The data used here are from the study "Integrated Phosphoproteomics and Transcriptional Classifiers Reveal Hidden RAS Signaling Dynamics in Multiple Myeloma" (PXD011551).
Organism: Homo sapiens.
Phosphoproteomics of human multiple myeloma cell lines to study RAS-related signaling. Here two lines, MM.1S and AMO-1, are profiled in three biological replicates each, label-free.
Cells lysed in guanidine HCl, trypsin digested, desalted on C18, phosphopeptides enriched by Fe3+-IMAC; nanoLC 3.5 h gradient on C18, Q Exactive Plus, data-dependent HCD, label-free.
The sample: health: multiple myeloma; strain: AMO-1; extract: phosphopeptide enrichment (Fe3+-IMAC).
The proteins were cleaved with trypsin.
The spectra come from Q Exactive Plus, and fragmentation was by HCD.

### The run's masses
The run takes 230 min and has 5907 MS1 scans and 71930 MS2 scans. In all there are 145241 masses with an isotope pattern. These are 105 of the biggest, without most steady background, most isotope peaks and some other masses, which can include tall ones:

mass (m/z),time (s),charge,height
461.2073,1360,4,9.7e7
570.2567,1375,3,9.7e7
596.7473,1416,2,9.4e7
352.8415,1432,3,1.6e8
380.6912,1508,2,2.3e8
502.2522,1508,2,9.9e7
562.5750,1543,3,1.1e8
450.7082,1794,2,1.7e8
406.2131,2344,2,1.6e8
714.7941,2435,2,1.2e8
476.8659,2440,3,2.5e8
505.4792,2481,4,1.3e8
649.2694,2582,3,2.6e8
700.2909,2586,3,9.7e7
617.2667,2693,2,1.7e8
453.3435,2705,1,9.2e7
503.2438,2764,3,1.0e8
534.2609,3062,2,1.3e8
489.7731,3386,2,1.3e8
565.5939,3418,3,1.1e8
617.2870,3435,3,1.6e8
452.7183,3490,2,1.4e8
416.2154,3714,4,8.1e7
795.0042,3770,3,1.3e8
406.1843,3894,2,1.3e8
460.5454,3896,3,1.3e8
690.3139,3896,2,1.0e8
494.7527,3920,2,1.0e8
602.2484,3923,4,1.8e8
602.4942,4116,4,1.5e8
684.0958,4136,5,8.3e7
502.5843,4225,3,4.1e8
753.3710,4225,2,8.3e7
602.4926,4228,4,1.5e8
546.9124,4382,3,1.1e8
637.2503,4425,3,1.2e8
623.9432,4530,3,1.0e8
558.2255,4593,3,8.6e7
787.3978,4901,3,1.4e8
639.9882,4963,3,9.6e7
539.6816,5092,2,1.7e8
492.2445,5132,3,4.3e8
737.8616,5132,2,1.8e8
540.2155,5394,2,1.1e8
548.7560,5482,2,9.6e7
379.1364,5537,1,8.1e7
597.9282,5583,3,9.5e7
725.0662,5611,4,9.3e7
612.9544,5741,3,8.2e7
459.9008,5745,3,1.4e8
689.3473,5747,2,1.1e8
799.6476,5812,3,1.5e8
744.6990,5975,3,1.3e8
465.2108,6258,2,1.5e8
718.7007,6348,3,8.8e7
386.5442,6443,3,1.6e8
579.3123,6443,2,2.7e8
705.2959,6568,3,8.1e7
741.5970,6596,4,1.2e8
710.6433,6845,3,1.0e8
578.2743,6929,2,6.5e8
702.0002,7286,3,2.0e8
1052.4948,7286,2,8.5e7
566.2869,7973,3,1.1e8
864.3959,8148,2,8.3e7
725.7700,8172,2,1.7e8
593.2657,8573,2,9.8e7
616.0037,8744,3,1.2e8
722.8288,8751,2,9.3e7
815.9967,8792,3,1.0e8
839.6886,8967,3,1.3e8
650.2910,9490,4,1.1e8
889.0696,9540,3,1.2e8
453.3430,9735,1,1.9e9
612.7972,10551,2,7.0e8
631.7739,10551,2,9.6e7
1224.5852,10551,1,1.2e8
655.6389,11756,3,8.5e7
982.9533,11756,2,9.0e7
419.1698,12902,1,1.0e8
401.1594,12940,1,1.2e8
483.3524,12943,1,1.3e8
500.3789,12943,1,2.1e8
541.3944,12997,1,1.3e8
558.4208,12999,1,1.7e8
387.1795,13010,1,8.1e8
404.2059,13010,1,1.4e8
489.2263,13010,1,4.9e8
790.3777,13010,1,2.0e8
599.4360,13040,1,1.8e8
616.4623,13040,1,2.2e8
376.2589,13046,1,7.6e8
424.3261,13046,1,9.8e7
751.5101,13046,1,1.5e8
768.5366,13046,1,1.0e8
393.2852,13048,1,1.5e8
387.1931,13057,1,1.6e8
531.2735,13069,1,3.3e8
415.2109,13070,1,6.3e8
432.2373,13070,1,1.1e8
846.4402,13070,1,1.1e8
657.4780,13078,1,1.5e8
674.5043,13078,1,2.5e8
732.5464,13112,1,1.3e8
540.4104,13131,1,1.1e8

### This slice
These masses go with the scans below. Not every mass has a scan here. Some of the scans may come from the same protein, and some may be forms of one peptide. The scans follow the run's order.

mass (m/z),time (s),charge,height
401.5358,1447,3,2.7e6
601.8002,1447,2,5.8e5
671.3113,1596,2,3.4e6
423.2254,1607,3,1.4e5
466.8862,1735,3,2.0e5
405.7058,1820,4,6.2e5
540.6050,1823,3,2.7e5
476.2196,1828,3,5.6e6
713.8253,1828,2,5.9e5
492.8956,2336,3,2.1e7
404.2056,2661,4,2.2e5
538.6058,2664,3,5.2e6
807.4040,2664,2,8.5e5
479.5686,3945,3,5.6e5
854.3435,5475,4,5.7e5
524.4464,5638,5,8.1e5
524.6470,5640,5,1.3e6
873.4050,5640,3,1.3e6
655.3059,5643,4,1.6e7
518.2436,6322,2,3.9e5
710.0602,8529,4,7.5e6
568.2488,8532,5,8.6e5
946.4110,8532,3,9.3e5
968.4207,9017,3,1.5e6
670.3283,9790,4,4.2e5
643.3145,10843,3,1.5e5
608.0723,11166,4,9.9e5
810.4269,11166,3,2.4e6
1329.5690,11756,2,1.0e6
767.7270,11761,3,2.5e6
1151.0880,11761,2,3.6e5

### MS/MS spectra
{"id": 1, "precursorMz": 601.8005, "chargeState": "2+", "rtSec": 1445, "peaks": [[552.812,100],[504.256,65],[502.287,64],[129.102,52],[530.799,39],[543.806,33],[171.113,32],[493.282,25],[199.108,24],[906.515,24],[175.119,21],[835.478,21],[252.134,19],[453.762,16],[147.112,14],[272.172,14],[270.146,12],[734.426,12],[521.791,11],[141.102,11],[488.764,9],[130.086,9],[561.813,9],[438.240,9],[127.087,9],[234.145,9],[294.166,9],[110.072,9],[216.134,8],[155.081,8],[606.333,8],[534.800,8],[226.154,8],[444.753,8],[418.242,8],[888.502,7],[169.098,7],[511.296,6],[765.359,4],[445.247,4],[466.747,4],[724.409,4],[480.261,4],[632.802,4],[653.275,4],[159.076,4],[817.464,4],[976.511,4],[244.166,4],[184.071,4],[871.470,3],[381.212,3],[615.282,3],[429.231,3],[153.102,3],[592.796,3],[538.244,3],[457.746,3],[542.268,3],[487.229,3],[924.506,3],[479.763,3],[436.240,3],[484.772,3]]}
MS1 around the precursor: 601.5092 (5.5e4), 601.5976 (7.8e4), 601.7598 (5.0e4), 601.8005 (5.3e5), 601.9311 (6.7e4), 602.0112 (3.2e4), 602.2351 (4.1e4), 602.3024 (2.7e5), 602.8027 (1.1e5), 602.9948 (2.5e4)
Candidate: TPATKRS[Phospho]FSK (0.90)
From: Eukaryotic translation initiation factor 4 gamma 1 (EIF4G1, Q04637)
Peaks accounted for:
129.102  y1-H2O
130.086  y1-NH3
141.102  int. PA-CO
147.112  y1
169.098  int. PA
171.113  a2
199.108  b2
216.134  y2-H2O
234.145  y2
252.134  b3-H2O
270.146  b3
381.212  y3
418.242  y7-H3PO4++
436.240  b8-H3PO4++
453.762  y8-H3PO4++
479.763  b9-H3PO4++
502.287  y9-H3PO4++
542.268  y9-H2O++
552.812  prec-H3PO4++
592.796  prec-H2O++
606.333  y5-H3PO4
724.409  b7-H3PO4
734.426  y6-H3PO4
835.478  y7-H3PO4
871.470  b8-H3PO4
906.515  y8-H3PO4

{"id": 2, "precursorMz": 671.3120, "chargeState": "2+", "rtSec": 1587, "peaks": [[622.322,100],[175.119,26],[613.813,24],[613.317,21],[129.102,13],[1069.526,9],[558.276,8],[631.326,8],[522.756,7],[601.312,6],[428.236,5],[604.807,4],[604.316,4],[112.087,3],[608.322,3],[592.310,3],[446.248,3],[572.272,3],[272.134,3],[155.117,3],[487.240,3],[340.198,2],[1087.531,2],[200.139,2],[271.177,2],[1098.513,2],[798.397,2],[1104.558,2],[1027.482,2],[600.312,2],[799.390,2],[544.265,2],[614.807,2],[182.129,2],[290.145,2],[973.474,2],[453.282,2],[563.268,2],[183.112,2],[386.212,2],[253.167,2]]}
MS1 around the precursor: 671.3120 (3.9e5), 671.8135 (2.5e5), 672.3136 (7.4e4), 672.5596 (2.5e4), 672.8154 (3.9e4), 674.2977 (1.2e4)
Candidate: KAAS[Phospho]LTEDRDR (0.85); or KAASLT[Phospho]EDRDR (0.10)
From: Eukaryotic translation initiation factor 4 gamma 1 (EIF4G1, Q04637)
Peaks accounted for, assuming the first:
112.087  imm. R-NH3
175.119  y1
182.129  b2-H2O
183.112  b2-NH3
200.139  b2
253.167  b3-H2O
271.177  b3
272.134  y2-H2O
290.145  y2
340.198  b4-H3PO4
428.236  y3-H2O
446.248  y3
453.282  b5-H3PO4
487.240  y8-H3PO4++
522.756  y9-H3PO4++
558.276  y10-H3PO4++
622.322  prec-H3PO4++
798.397  b8-H3PO4
973.474  y8-H3PO4
1069.526  b10-H3PO4

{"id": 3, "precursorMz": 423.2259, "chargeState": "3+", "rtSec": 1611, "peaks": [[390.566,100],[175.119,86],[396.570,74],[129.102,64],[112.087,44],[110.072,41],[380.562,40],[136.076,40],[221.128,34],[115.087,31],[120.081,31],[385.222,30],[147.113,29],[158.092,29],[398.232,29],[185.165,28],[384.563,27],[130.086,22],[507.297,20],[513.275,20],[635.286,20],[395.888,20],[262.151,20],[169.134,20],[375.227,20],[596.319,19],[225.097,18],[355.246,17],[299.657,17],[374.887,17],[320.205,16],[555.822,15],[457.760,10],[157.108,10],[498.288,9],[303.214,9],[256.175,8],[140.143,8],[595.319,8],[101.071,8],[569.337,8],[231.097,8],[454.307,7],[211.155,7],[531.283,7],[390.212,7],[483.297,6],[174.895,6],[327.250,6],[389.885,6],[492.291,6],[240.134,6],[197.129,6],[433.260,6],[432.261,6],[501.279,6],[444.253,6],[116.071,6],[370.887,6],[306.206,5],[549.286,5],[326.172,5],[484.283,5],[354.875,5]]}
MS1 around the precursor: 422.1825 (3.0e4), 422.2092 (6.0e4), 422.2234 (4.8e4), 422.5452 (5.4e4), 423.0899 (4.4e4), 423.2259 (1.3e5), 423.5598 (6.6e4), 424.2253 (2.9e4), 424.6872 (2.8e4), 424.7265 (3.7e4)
Candidate: RVVQRSS[Phospho]LSR (0.75); or RVVQRS[Phospho]SLSR (0.25)
From: Eukaryotic translation initiation factor 4 gamma 1 (EIF4G1, Q04637)
Peaks accounted for, assuming the first:
101.071  imm. Q
112.087  imm. R-NH3
120.081  b2-NH3++
157.108  y1-H2O
158.092  y1-NH3
175.119  y1
256.175  b2
262.151  y2
320.205  b5++
327.250  a3
355.246  b3
390.566  prec-H3PO4+++
398.232  b7-H3PO4++
444.253  y4-H3PO4
457.760  y8-H3PO4++
483.297  b4
498.288  b9-H3PO4++
507.297  y9-H3PO4++
531.283  y5-H3PO4

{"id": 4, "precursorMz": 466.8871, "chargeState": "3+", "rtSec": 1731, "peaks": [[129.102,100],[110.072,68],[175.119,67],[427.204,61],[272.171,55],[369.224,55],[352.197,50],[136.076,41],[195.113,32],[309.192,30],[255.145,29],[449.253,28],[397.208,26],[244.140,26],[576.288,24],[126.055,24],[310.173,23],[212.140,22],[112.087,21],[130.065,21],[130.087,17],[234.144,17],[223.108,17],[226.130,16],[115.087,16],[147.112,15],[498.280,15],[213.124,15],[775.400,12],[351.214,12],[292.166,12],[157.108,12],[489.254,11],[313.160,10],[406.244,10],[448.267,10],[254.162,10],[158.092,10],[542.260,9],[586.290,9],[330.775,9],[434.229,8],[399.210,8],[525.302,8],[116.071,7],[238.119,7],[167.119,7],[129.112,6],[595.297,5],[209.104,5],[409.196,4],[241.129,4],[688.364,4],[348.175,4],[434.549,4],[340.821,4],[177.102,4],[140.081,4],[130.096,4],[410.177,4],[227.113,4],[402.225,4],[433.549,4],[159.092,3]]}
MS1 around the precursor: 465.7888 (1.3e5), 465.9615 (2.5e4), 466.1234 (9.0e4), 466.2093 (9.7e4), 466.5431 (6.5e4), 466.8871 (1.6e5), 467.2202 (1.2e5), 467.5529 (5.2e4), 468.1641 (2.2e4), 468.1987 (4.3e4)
Candidate: RSS[Phospho]NVSYKYSK (0.90); or RS[Phospho]SNVSYKYSK (0.05)
From: Cation-independent mannose-6-phosphate receptor (IGF2R, P11717)
Peaks accounted for, assuming the first:
112.087  imm. R-NH3
129.102  y1-H2O
129.112  a1
130.087  y1-NH3
136.076  imm. Y
147.112  y1
226.130  b2-H2O
227.113  b2-NH3
234.144  y2
244.140  b2
313.160  b3-H3PO4
397.208  y3
427.204  b4-H3PO4
434.229  prec-H3PO4+++
525.302  y4
542.260  int. SYKY
688.364  y5
775.400  y6

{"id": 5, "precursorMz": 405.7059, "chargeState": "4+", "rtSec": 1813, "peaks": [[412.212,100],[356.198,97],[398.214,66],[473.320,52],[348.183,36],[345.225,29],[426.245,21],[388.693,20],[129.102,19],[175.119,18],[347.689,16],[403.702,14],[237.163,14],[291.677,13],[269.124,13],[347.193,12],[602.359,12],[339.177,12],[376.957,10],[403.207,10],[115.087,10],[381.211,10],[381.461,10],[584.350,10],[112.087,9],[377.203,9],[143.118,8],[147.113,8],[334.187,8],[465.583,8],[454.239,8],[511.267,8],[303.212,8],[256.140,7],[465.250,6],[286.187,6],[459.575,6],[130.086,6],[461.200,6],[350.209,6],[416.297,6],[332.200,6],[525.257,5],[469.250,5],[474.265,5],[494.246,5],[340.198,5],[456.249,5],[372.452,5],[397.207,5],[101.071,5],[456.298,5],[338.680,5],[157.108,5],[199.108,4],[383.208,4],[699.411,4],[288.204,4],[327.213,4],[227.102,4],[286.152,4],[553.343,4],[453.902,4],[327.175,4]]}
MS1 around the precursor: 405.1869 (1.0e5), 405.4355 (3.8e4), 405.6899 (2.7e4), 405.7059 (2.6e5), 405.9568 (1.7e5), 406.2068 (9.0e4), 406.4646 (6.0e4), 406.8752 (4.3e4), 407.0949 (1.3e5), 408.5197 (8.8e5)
Candidate: S[Phospho]RERPSQPEGLRK (0.90); or SRERPS[Phospho]QPEGLRK (0.10)
From: Eukaryotic translation initiation factor 4 gamma 1 (EIF4G1, Q04637)
Peaks accounted for, assuming the first:
101.071  imm. Q
112.087  imm. R-NH3
129.102  y1-H2O
130.086  y1-NH3
147.113  y1
237.163  y4++
256.140  b4-H3PO4++
286.187  y2-NH3
303.212  y2
327.213  int. GLR
348.183  b6-H3PO4++
350.209  y6++
381.211  prec-H3PO4++++
381.461  prec-H3PO4++++ isotope
397.207  int. PEGL
412.212  b7-H3PO4++
416.297  y3
456.298  y4-NH3
461.200  b7++
469.250  int. RPSQ
473.320  y4
511.267  b4-H3PO4
525.257  b9-H3PO4++
584.350  y5-H2O
602.359  y5
699.411  y6

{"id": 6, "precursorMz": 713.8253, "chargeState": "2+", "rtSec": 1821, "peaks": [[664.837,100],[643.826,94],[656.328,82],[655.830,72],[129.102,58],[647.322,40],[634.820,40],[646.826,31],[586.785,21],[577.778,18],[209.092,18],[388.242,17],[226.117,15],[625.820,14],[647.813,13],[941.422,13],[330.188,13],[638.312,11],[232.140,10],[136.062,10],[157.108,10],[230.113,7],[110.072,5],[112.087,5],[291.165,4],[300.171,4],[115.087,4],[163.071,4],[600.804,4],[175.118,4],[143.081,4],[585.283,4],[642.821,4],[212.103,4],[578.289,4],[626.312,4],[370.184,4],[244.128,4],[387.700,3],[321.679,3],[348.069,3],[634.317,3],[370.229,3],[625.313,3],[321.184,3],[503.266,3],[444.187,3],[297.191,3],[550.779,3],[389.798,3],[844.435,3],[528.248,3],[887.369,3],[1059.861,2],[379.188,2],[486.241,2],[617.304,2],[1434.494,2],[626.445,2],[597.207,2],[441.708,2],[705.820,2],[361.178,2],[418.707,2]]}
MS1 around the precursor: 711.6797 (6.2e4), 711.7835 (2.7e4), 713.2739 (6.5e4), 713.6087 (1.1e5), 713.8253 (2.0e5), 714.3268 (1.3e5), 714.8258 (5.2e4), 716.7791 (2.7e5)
Candidate: AASLT[Phospho]EDRDRGR (0.98)
From: Eukaryotic translation initiation factor 4 gamma 1 (EIF4G1, Q04637)
Peaks accounted for:
112.087  imm. R-NH3
115.087  a2
143.081  b2
157.108  y1-H2O
175.118  y1
212.103  b3-H2O
230.113  b3
232.140  y2
370.229  y3-H2O
379.188  y6-NH3++
387.700  y6++
388.242  y3
486.241  y4-NH3
503.266  y4
577.778  b11-H3PO4++
664.837  prec-H3PO4++
941.422  b9-H3PO4

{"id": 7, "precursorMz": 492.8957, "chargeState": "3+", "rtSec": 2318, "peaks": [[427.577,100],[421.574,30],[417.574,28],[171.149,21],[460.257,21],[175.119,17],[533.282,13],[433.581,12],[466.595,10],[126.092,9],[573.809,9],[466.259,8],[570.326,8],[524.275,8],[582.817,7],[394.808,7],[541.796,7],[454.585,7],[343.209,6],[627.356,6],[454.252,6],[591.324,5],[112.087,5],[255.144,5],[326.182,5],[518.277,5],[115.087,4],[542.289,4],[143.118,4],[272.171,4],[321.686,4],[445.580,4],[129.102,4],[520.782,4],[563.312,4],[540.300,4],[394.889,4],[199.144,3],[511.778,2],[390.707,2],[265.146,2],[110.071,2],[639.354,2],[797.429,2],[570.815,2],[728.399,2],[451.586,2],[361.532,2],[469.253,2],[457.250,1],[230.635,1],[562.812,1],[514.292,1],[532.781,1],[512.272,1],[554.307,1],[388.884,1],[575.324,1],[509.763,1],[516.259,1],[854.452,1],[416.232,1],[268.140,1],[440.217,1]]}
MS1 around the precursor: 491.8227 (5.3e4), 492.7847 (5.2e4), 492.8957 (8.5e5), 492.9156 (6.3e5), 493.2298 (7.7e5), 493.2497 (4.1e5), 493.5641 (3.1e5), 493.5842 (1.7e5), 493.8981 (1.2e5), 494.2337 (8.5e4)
Candidate: VVQRSS[Phospho]LS[Phospho]RER (0.70); or VVQRS[Phospho]SLS[Phospho]RER (0.30)
From: Eukaryotic translation initiation factor 4 gamma 1 (EIF4G1, Q04637)
Peaks accounted for, assuming the first:
112.087  imm. R-NH3
171.149  a2
175.119  y1
199.144  b2
230.635  y3++
265.146  y4-H3PO4++
321.686  y5-H3PO4++
639.354  b6-H3PO4

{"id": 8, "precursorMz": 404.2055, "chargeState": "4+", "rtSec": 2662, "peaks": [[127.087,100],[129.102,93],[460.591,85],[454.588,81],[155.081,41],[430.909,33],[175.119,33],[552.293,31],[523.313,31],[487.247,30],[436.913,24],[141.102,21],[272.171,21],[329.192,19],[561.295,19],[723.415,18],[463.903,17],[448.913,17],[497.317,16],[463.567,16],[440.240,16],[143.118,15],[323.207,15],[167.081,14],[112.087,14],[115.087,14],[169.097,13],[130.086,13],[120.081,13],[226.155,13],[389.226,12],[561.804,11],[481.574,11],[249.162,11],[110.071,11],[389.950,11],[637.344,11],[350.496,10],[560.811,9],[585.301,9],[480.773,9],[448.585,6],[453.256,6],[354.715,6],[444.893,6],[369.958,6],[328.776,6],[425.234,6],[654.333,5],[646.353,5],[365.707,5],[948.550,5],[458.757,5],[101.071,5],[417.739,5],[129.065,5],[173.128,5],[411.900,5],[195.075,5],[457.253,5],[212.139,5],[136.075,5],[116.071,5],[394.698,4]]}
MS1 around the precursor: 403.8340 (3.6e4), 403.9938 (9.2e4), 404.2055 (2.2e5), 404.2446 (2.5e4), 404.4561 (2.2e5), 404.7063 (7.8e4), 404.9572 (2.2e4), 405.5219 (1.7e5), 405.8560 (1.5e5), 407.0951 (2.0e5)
Candidate: GPAGLGPRRS[Phospho]QQGPR (0.99)
From: Eukaryotic translation initiation factor 4 gamma 1 (EIF4G1, Q04637)
Peaks accounted for:
101.071  imm. Q
112.087  imm. R-NH3
127.087  a2
155.081  b2
175.119  y1
272.171  y2
329.192  y3
389.950  y14++++
457.253  y4
463.567  y12+++
463.903  y12+++ isotope
487.247  y13+++
560.811  y10-H3PO4++
654.333  y6-H3PO4

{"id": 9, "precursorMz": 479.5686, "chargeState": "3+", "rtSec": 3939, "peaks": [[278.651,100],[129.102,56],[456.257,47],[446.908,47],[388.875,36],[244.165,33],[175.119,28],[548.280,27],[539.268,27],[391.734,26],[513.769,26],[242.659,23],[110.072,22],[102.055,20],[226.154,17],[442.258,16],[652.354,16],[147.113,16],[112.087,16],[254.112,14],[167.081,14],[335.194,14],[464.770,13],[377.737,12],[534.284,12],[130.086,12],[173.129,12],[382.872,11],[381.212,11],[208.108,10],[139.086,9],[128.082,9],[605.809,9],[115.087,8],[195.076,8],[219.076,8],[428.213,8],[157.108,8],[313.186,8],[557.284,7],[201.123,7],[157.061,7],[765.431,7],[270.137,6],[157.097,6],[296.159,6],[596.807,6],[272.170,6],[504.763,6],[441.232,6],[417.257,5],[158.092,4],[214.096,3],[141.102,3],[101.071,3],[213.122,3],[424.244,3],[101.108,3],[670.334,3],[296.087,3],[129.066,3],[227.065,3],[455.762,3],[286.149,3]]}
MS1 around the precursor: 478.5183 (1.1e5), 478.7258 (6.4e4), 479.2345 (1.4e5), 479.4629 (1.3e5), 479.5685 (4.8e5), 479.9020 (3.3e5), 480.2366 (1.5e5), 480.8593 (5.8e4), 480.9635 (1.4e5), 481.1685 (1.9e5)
Candidate: RRAGDLLEDS[Phospho]PK (0.99)
From: Hepatoma-derived growth factor (HDGF, P51858)
Peaks accounted for:
101.071  int. AG-CO
101.108  imm. K
102.055  imm. E
112.087  imm. R-NH3
129.066  int. AG
129.102  y1-H2O
130.086  y1-NH3
147.113  y1
157.097  y3-H3PO4++
157.108  b2++
226.154  y2-H2O
244.165  y2
270.137  b5-NH3++
278.651  b5++
313.186  y3-H3PO4
335.194  b6++
391.734  b7++
424.244  b4-NH3
428.213  y4-H3PO4
446.908  prec-H3PO4+++
456.257  b8++
504.763  b9-H2O++
513.769  b9++
539.268  b5-NH3
548.280  b10-H3PO4++
596.807  b11-H3PO4++
652.354  b6-NH3
670.334  y6-H3PO4
765.431  b7-NH3

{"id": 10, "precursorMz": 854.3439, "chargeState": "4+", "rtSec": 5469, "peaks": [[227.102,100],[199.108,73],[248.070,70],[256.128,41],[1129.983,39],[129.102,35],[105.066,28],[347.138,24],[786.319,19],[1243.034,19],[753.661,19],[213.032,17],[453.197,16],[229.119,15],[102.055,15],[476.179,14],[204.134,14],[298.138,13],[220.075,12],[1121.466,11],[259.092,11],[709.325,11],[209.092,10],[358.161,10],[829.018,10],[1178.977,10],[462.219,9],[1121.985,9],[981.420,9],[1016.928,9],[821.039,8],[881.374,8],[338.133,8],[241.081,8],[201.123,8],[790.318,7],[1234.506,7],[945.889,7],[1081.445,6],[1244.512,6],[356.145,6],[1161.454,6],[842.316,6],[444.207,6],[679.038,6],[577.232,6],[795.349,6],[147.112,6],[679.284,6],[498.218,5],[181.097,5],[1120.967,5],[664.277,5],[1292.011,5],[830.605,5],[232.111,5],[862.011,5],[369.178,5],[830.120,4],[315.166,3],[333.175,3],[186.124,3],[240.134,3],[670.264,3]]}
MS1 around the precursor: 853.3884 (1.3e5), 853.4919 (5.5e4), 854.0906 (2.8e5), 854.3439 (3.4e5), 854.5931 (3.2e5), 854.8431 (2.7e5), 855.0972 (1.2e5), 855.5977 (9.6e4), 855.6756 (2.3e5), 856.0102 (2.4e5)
Candidate: SC[Carbamidomethyl]VEEPEPEPEAAEGDGDKKGNAEGS[Phospho]SDEEGK with an M+1 precursor (0.95)
From: Hepatoma-derived growth factor (HDGF, P51858)
Peaks accounted for:
102.055  imm. E
129.102  y1-H2O
147.112  y1
186.124  y2-H2O
204.134  y2
220.075  a2
248.070  b2
298.138  int. PEA
315.166  y3-H2O
333.175  y3
338.133  int. EEP-H2O
347.138  b3
356.145  int. EEP
358.161  int. VEE
369.178  int. PEAA
444.207  y4-H2O
453.197  int. EPEP
462.219  y4
476.179  b4
498.218  int. PEAAE
664.277  y6
709.325  y14-H3PO4++
786.319  y23+++
790.318  y8-H3PO4
795.349  y16-H3PO4++
881.374  y18-H3PO4++
981.420  y20-H3PO4++
1016.928  y21-H3PO4++
1129.983  y23-H3PO4++
1161.454  y12-H3PO4
1178.977  y23++
1243.034  y25-H3PO4++
1292.011  y25++

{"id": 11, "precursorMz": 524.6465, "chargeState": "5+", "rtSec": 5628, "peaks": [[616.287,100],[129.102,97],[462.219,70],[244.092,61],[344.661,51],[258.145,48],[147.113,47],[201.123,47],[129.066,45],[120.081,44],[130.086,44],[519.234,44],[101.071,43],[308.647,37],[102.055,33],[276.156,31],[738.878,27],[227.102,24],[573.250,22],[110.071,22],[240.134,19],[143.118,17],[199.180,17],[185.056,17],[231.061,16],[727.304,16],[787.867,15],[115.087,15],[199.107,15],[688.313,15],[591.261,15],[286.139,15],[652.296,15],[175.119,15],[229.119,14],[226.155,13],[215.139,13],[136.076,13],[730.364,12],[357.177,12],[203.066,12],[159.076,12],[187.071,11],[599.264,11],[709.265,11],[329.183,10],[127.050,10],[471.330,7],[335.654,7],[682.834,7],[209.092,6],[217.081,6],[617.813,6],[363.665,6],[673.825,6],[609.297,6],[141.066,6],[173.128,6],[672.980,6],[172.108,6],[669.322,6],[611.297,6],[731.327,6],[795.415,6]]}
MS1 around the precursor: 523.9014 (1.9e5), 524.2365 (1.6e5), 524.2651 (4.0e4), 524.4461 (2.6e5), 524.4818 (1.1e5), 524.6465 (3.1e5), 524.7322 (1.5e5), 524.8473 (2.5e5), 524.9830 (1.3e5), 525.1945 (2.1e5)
Candidate: AGDLLEDS[Phospho]PKRPKEAENPEGEEK with an M+1 precursor (0.90)
From: Hepatoma-derived growth factor (HDGF, P51858)
Peaks accounted for:
101.071  a2
102.055  imm. E
129.066  b2
129.102  y1-H2O
130.086  y1-NH3
147.113  y1
244.092  b3
258.145  y2-H2O
276.156  y2
286.139  int. GDL
329.183  a4
335.654  y6-H2O++
344.661  y6++
357.177  b4
462.219  y4
573.250  y5-H2O
591.261  y5
669.322  int. PKEAEN
688.313  y6
795.415  b15-H3PO4++

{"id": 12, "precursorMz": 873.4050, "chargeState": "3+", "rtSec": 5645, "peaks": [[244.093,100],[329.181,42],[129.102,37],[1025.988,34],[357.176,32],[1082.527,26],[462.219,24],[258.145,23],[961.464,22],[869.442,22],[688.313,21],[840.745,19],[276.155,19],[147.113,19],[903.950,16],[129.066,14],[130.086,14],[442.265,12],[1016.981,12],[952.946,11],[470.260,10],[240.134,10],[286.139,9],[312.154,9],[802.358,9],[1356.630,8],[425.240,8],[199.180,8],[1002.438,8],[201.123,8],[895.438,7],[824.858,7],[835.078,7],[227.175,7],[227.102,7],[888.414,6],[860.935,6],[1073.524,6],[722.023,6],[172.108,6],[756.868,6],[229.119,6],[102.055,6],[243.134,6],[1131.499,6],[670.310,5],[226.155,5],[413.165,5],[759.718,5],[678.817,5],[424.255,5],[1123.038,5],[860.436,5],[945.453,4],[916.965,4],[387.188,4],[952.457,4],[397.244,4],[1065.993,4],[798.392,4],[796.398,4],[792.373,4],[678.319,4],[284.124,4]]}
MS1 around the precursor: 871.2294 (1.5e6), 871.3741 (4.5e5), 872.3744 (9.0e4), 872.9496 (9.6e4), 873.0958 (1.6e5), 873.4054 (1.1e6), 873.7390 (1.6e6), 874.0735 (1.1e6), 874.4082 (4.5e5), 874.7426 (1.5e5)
Candidate: AGDLLEDS[Phospho]PKRPKEAENPEGEEK (0.99)
From: Hepatoma-derived growth factor (HDGF, P51858)
Peaks accounted for:
102.055  imm. E
129.066  b2
129.102  y1-H2O
130.086  y1-NH3
147.113  y1
199.180  int. LL-CO
201.123  int. DL-CO
226.155  int. PK
227.102  int. PE
227.175  int. LL
229.119  int. DL
243.134  int. LE
244.093  b3
258.145  y2-H2O
276.155  y2
284.124  int. PEG
286.139  int. GDL
329.181  a4
357.176  b4
387.188  y3-H2O
413.165  int. PEGE
442.265  a5
462.219  y4
470.260  b5
670.310  y6-H2O
678.817  y12++
688.313  y6
756.868  y13++
792.373  y20+++
802.358  y7
840.745  prec-H3PO4+++
860.436  y15-H2O++
860.935  y15-NH3++
869.442  y15++
903.950  y16-H3PO4++
916.965  b17-H3PO4++
952.946  y16++
961.464  y17-H3PO4++
1002.438  y9
1025.988  y18-H3PO4++
1082.527  y19-H3PO4++
1123.038  b21-H3PO4++
1356.630  y12

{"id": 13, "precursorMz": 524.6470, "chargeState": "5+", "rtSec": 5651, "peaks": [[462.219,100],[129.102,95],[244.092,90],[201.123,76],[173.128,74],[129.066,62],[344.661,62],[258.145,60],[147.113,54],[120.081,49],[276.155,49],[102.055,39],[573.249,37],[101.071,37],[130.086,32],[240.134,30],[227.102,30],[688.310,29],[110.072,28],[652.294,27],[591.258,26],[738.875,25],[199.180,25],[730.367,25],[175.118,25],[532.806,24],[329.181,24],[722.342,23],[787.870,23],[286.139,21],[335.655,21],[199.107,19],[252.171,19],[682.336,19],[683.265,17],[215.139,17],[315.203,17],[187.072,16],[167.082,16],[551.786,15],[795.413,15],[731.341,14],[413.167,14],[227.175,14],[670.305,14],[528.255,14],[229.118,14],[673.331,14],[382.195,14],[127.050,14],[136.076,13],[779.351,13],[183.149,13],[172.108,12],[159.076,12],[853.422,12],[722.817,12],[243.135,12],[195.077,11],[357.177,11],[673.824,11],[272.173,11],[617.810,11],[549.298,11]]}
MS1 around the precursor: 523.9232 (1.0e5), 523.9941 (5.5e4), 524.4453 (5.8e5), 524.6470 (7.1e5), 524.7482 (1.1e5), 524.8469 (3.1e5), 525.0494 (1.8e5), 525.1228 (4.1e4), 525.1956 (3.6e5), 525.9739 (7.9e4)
Candidate: AGDLLEDS[Phospho]PKRPKEAENPEGEEK with an M+1 precursor (0.90)
From: Hepatoma-derived growth factor (HDGF, P51858)
Peaks accounted for:
101.071  a2
102.055  imm. E
129.066  b2
129.102  y1-H2O
130.086  y1-NH3
147.113  y1
244.092  b3
258.145  y2-H2O
276.155  y2
286.139  int. GDL
329.181  a4
335.655  y6-H2O++
344.661  y6++
357.177  b4
413.167  int. PEGE
462.219  y4
573.249  y5-H2O
591.258  y5
670.305  y6-H2O
688.310  y6
795.413  b15-H3PO4++

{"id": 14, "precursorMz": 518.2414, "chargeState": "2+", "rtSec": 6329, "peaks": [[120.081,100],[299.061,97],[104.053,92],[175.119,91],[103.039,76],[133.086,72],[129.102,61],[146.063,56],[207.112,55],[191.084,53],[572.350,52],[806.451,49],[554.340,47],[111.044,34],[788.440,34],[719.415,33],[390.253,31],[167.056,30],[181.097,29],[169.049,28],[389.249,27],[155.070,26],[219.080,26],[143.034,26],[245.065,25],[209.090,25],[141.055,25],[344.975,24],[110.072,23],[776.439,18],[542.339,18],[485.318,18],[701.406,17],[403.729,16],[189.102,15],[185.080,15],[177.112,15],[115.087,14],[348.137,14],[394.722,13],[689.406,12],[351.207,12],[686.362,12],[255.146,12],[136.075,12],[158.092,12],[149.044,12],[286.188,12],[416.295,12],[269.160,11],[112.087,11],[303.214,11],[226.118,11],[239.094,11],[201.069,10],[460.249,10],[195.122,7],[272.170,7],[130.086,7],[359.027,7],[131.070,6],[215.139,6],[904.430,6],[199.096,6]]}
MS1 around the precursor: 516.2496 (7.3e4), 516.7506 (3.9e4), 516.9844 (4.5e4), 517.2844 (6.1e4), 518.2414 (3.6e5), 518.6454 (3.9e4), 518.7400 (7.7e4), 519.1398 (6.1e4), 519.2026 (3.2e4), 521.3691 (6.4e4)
Candidate: MSFSS[Phospho]LKR (0.90); or MSFS[Phospho]SLKR (0.05)
From: Merlin (NF2, P35240)
Peaks accounted for, assuming the first:
104.053  imm. M
112.087  imm. R-NH3
120.081  imm. F
158.092  y1-NH3
175.119  y1
191.084  a2
201.069  b2-H2O
219.080  b2
286.188  y2-NH3
303.214  y2
348.137  b3-H2O
403.729  y7-H3PO4++
416.295  y3
485.318  y4-H3PO4
572.350  y5-H3PO4
719.415  y6-H3PO4
806.451  y7-H3PO4
904.430  y7

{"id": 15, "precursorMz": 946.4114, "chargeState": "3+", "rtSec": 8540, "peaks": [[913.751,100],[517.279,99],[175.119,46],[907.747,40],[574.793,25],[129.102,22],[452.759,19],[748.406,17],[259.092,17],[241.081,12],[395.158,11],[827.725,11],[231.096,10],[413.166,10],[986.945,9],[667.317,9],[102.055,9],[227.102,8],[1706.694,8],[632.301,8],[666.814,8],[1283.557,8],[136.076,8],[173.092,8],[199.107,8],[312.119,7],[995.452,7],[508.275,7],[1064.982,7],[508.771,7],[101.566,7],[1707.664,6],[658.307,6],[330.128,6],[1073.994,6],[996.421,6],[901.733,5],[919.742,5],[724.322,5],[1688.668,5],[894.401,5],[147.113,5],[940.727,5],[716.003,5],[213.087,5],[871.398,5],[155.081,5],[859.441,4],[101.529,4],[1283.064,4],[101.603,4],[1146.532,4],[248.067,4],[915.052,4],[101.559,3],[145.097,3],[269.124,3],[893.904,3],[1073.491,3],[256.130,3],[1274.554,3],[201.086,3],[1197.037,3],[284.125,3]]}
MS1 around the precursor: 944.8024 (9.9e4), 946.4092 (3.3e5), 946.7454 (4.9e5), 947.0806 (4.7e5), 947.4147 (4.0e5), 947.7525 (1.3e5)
Candidate: EEATYGVWAERDS[Phospho]DDERPSFGGKR (0.99)
From: Tuftelin-interacting protein 11 (TFIP11, Q9UBB9)
Peaks accounted for:
102.055  a1
136.076  imm. Y
145.097  int. AT-CO
155.081  int. AT-H2O
173.092  int. AT
175.119  y1
201.086  int. EA
231.096  a2
241.081  b2-H2O
259.092  b2
312.119  b3-H2O
330.128  b3
413.166  b4-H2O
452.759  y8++
508.275  y9-H2O++
508.771  y9-NH3++
517.279  y9++
574.793  y10++
632.301  y11++
666.814  y12-H3PO4++
667.317  y12-H3PO4++ isotope
748.406  y7
913.751  prec-H3PO4+++
940.727  prec-NH3+++
995.452  y17-H3PO4++
996.421  b17-H3PO4++
1283.064  b23-H3PO4++
1283.557  b23-H3PO4++ isotope
1706.694  b15-H3PO4

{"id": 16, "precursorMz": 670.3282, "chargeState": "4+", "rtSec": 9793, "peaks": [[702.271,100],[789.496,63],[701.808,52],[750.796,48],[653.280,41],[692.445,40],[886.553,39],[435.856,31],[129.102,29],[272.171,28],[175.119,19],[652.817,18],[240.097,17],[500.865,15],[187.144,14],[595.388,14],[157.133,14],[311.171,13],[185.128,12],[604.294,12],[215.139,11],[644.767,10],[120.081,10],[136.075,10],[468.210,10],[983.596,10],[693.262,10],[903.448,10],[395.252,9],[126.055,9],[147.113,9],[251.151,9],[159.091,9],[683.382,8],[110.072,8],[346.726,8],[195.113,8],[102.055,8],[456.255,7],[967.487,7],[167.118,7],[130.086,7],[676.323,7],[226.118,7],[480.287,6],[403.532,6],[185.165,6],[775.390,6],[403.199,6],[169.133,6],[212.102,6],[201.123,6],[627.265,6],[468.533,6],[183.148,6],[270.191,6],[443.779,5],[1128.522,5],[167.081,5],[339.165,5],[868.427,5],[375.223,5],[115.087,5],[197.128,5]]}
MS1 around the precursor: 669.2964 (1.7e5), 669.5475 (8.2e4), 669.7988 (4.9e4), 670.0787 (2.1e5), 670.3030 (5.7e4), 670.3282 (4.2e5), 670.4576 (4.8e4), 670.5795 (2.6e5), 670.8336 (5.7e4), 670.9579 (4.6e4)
Candidate: RLS[Phospho]SSES[Phospho]PQRDPPPPPPPPPLLR with an M+1 precursor (0.35); or RLSS[Phospho]SES[Phospho]PQRDPPPPPPPPPLLR with an M+1 precursor (0.25); or RLSSS[Phospho]ES[Phospho]PQRDPPPPPPPPPLLR with an M+1 precursor (0.20); or another sequence or form (0.20)
From: Testis-specific Y-encoded-like protein 2 (TSPYL2, Q9H2G4), if the peptide is right
Peaks accounted for, assuming the first:
102.055  imm. E
167.118  int. PP-CO
175.119  y1
195.113  int. PP
226.118  int. PQ
270.191  b2
346.726  y6++
395.252  y7++
443.779  y8++
500.865  b12+++
595.388  y5
653.280  b11-H3PO4++
692.445  y6
693.262  b11-H2O++
701.808  b12-H3PO4++
702.271  b11++
750.796  b12++
789.496  y7
886.553  y8
983.596  y9

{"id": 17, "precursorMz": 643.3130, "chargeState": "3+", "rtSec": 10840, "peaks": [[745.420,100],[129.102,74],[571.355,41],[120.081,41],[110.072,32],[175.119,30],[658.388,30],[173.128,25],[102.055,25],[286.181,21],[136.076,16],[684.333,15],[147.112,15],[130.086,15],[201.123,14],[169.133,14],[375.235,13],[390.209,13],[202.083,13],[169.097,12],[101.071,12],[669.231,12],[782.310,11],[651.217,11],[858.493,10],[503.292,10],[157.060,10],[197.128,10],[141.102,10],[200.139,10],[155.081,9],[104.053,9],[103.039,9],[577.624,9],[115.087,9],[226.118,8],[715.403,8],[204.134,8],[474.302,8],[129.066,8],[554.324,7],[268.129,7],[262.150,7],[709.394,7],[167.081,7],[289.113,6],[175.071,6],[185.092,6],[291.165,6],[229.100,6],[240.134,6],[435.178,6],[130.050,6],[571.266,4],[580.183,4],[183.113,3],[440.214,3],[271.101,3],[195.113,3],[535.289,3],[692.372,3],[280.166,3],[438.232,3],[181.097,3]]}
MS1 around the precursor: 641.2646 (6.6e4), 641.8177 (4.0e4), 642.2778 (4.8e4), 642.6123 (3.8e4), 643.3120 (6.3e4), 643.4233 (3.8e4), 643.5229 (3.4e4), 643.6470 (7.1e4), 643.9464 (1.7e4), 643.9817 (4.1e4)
Candidate: MPS[Phospho]TTAISSNISSPVTVR (0.70); or MPST[Phospho]TAISSNISSPVTVR (0.20); or MPSTT[Phospho]AISSNISSPVTVR (0.05)
From: SLAIN motif-containing protein 1 (SLAIN1, Q8ND83)
Peaks accounted for, assuming the first:
104.053  imm. M
175.119  y1
229.100  b2
271.101  int. SSN-H2O
286.181  y5++
289.113  int. SSN
375.235  y3
474.302  y4
554.324  y5-NH3
571.355  y5
580.183  b5-H2O
651.217  b6-H2O
658.388  y6
669.231  b6
684.333  b7-H3PO4
745.420  y7
782.310  b7
858.493  y8

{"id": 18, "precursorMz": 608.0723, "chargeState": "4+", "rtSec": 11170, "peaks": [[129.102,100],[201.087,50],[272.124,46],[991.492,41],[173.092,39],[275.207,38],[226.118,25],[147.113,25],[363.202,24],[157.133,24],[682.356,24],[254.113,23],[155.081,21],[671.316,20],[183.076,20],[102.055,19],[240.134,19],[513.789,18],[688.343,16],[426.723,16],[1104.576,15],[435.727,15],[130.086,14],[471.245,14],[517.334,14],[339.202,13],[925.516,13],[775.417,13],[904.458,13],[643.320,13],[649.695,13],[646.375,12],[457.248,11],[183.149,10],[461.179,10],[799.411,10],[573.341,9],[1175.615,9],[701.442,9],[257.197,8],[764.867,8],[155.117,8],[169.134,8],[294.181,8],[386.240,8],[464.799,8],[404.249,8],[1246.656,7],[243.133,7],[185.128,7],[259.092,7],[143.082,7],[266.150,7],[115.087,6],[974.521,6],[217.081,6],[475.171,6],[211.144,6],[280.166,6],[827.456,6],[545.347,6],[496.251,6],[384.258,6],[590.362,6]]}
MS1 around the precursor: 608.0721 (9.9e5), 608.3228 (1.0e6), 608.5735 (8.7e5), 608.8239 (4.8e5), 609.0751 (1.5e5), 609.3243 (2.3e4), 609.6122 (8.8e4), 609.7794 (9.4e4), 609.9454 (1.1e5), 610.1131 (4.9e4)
Candidate: EAALPPVS[Phospho]PLKAALSEEELEKK (0.99)
From: Eukaryotic translation initiation factor 4 gamma 1 (EIF4G1, Q04637)
Peaks accounted for:
102.055  a1
115.087  int. AA-CO
129.102  y1-H2O
130.086  y1-NH3
143.082  int. AA
147.113  y1
157.133  int. AL-CO
173.092  a2
183.076  b2-H2O
183.149  int. LP-CO
185.128  int. AL
201.087  b2
211.144  int. LP
217.081  int. SE
243.133  int. EL
254.113  b3-H2O
257.197  y2-H2O
259.092  int. EE
272.124  b3
275.207  y2
294.181  int. PPV
384.258  int. LKAA
386.240  y3-H2O
404.249  y3
461.179  int. PPVS[Phospho]
496.251  y8++
517.334  y4
646.375  y5
671.316  int. PPVS[Phospho]PL
682.356  y18+++
775.417  y6
827.456  y15-H3PO4++
904.458  y7
925.516  y17-H3PO4++
991.492  y8
1104.576  y9
1175.615  y10
1246.656  y11

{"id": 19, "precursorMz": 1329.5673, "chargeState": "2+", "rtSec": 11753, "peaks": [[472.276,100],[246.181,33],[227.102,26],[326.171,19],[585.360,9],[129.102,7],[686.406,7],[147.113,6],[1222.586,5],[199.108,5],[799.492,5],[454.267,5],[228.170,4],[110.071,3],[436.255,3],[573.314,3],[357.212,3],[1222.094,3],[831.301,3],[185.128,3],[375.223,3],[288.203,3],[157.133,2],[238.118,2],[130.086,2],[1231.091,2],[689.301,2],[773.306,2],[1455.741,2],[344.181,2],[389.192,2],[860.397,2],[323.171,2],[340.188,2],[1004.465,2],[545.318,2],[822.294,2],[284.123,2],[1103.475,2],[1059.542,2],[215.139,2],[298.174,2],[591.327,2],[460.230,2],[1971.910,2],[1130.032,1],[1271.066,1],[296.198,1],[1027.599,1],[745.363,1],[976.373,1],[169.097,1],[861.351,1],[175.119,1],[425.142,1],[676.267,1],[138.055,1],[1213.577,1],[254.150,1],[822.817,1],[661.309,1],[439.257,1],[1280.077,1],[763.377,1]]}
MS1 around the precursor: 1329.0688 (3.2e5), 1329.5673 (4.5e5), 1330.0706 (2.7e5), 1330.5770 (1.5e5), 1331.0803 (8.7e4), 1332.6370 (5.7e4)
Candidate: ALS[Phospho]SLHGDDQDS[Phospho]EDEVLTIPEVK with an M+1 precursor (0.65); or ALSS[Phospho]LHGDDQDS[Phospho]EDEVLTIPEVK with an M+1 precursor (0.30)
From: Cation-independent mannose-6-phosphate receptor (IGF2R, P11717)
Peaks accounted for, assuming the first:
110.071  imm. H
129.102  y1-H2O
130.086  y1-NH3
147.113  y1
157.133  a2
185.128  b2
199.108  int. PE-CO
215.139  int. LT
227.102  int. PE
228.170  y2-H2O
246.181  y2
254.150  b3-H3PO4
326.171  int. PEV
340.188  int. IPE
357.212  y3-H2O
375.223  y3
425.142  int. HGDD
439.257  int. IPEV
454.267  b5-H3PO4
472.276  y4
585.360  y5
591.327  b6-H3PO4
661.309  a6
686.406  y6
689.301  b6
763.377  b8-H3PO4
799.492  y7
831.301  b15-H3PO4++
861.351  b8
976.373  b9
1004.465  y18-H3PO4++
1027.599  y9
1280.077  prec-H3PO4++

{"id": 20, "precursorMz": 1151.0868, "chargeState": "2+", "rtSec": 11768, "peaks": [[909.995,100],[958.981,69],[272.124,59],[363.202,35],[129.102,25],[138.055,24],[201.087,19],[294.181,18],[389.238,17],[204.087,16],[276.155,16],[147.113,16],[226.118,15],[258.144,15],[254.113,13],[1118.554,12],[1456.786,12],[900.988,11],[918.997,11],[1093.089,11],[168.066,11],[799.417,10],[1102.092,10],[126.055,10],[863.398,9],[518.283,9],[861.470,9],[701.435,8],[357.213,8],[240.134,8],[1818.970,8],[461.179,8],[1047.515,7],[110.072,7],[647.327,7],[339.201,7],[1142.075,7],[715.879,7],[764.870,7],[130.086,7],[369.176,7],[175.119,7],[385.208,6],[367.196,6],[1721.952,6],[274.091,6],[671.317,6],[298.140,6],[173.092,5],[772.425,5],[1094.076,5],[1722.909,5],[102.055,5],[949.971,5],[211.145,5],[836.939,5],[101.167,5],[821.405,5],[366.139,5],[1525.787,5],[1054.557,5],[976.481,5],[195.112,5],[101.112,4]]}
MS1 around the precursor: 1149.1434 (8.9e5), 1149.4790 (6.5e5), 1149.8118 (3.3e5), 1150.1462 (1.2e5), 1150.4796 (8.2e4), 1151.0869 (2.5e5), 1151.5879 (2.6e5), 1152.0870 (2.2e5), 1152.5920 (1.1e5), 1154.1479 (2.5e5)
Relative to scan 18, this peptide measures about 128.10 Da lighter. The peaks in common include scan 18's b2, b3 and y1. Moved by the same mass: that scan's y3 to 276.155 (y2 here), y4 to 389.238 (y3 here), y5 to 518.283 (y4 here), y6 to 647.327 (y5 here), y8 to 863.398 (y7 here).
Candidate: EAALPPVS[Phospho]PLKAALSEEELEK (0.99)
From: Eukaryotic translation initiation factor 4 gamma 1 (EIF4G1, Q04637)
Peaks accounted for:
102.055  a1
129.102  y1-H2O
130.086  y1-NH3
147.113  y1
173.092  a2
195.112  int. PP
201.087  b2
211.145  int. LP
254.113  b3-H2O
258.144  y2-H2O
272.124  b3
276.155  y2
294.181  int. PPV
357.213  a4
367.196  b4-H2O
385.208  b4
389.238  y3
461.179  int. PPVS[Phospho]
518.283  y4
647.327  y5
671.317  int. PPVS[Phospho]PL
861.470  y16-H3PO4++
863.398  y7
909.995  y17-H3PO4++
949.971  y17-H2O++
958.981  y17++
976.481  y8
1047.515  y9
1102.092  prec-H3PO4++
1118.554  y10
1142.075  prec-H2O++
1456.786  y13
1525.787  b15
1818.970  y17-H3PO4

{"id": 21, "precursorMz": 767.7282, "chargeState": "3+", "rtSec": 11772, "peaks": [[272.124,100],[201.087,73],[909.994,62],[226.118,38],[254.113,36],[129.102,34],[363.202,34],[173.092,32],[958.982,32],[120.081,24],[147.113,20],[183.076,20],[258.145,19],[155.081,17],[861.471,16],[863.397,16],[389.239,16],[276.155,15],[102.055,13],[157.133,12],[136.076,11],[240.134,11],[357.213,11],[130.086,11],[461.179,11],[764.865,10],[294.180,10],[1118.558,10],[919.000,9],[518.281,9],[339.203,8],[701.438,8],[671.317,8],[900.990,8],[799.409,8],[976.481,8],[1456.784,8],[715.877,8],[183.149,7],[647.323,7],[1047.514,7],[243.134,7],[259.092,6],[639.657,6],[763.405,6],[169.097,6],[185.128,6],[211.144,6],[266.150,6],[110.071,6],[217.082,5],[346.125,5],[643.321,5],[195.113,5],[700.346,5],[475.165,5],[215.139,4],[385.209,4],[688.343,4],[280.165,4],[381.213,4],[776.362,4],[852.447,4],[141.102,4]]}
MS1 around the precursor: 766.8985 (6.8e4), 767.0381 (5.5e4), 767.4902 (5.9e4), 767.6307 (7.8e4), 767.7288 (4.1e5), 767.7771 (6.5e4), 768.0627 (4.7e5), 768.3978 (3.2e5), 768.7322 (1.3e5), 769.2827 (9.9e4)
Same neutral mass as scan 20, at another charge and at about the same time. Shared peaks include scan 20's y4, y5, y7, y8, y9, y10, y13 and y17++.
Candidate: EAALPPVS[Phospho]PLKAALSEEELEK (0.99)
From: Eukaryotic translation initiation factor 4 gamma 1 (EIF4G1, Q04637)
Peaks accounted for:
102.055  a1
129.102  y1-H2O
130.086  y1-NH3
147.113  y1
157.133  int. AL-CO
173.092  a2
183.076  b2-H2O
183.149  int. LP-CO
185.128  int. AL
195.113  int. PP
201.087  b2
211.144  int. LP
215.139  int. EL-CO
217.082  int. SE
243.134  int. EL
254.113  b3-H2O
258.145  y2-H2O
259.092  int. EE
272.124  b3
276.155  y2
294.180  int. PPV
346.125  int. SEE
357.213  a4
385.209  b4
389.239  y3
461.179  int. PPVS[Phospho]
475.165  int. SEEE
518.281  y4
647.323  y5
671.317  int. PPVS[Phospho]PL
763.405  b15++
776.362  y6
861.471  y16-H3PO4++
863.397  y7
909.994  y17-H3PO4++
958.982  y17++
976.481  y8
1047.514  y9
1118.558  y10
1456.784  y13

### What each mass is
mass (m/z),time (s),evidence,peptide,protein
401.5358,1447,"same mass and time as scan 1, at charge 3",TPATKRS[Phospho]FSK,EIF4G1
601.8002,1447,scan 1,TPATKRS[Phospho]FSK,EIF4G1
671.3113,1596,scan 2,KAAS[Phospho]LTEDRDR (site uncertain),EIF4G1
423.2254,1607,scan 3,RVVQRSS[Phospho]LSR (site uncertain),EIF4G1
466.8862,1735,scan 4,RSS[Phospho]NVSYKYSK (site uncertain),IGF2R
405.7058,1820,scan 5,S[Phospho]RERPSQPEGLRK (site uncertain),EIF4G1
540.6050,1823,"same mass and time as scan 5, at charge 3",S[Phospho]RERPSQPEGLRK (site uncertain),EIF4G1
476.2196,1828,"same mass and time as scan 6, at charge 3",AASLT[Phospho]EDRDRGR,EIF4G1
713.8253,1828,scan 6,AASLT[Phospho]EDRDRGR,EIF4G1
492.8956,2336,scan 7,VVQRSS[Phospho]LS[Phospho]RER (site uncertain),EIF4G1
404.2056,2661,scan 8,GPAGLGPRRS[Phospho]QQGPR,EIF4G1
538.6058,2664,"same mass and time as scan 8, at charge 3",GPAGLGPRRS[Phospho]QQGPR,EIF4G1
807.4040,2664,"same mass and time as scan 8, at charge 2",GPAGLGPRRS[Phospho]QQGPR,EIF4G1
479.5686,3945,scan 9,RRAGDLLEDS[Phospho]PK,HDGF
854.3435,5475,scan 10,SC[Carbamidomethyl]VEEPEPEPEAAEGDGDKKGNAEGS[Phospho]SDEEGK with an M+1 precursor,HDGF
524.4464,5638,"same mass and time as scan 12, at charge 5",AGDLLEDS[Phospho]PKRPKEAENPEGEEK,HDGF
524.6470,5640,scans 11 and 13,AGDLLEDS[Phospho]PKRPKEAENPEGEEK with an M+1 precursor,HDGF
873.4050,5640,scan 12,AGDLLEDS[Phospho]PKRPKEAENPEGEEK,HDGF
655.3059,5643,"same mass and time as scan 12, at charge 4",AGDLLEDS[Phospho]PKRPKEAENPEGEEK,HDGF
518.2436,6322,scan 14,MSFSS[Phospho]LKR (site uncertain),NF2
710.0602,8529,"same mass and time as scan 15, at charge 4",EEATYGVWAERDS[Phospho]DDERPSFGGKR,TFIP11
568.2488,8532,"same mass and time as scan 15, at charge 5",EEATYGVWAERDS[Phospho]DDERPSFGGKR,TFIP11
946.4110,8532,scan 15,EEATYGVWAERDS[Phospho]DDERPSFGGKR,TFIP11
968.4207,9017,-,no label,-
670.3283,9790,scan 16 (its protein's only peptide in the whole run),RLS[Phospho]SSES[Phospho]PQRDPPPPPPPPPLLR with an M+1 precursor (only a guess),"TSPYL2, if the peptide is right (rests on one peptide)"
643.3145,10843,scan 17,MPS[Phospho]TTAISSNISSPVTVR (site uncertain),SLAIN1
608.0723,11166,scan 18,EAALPPVS[Phospho]PLKAALSEEELEKK,EIF4G1
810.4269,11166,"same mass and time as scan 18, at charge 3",EAALPPVS[Phospho]PLKAALSEEELEKK,EIF4G1
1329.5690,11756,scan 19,ALS[Phospho]SLHGDDQDS[Phospho]EDEVLTIPEVK with an M+1 precursor (site uncertain),IGF2R
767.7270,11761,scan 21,EAALPPVS[Phospho]PLKAALSEEELEK,EIF4G1
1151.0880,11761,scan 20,EAALPPVS[Phospho]PLKAALSEEELEK,EIF4G1

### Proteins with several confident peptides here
- Scans 1, 2, 3, 5, 6, 7, 8, 18, 20 and 21: 9 peptides of Eukaryotic translation initiation factor 4 gamma 1 (EIF4G1, Q04637). These scans cover residues 695-709, 1139-1150, 1179-1188, 1194-1218 and 1224-1245 of its 1599 residues.
- Scans 4 and 19: 2 peptides of Cation-independent mannose-6-phosphate receptor (IGF2R, P11717). These scans cover residues 2345-2355 and 2398-2420 of its 2491 residues.
- Scans 9, 10, 11, 12 and 13: 3 peptides of Hepatoma-derived growth factor (HDGF, P51858). These scans cover residues 107-138 and 156-180 of its 240 residues.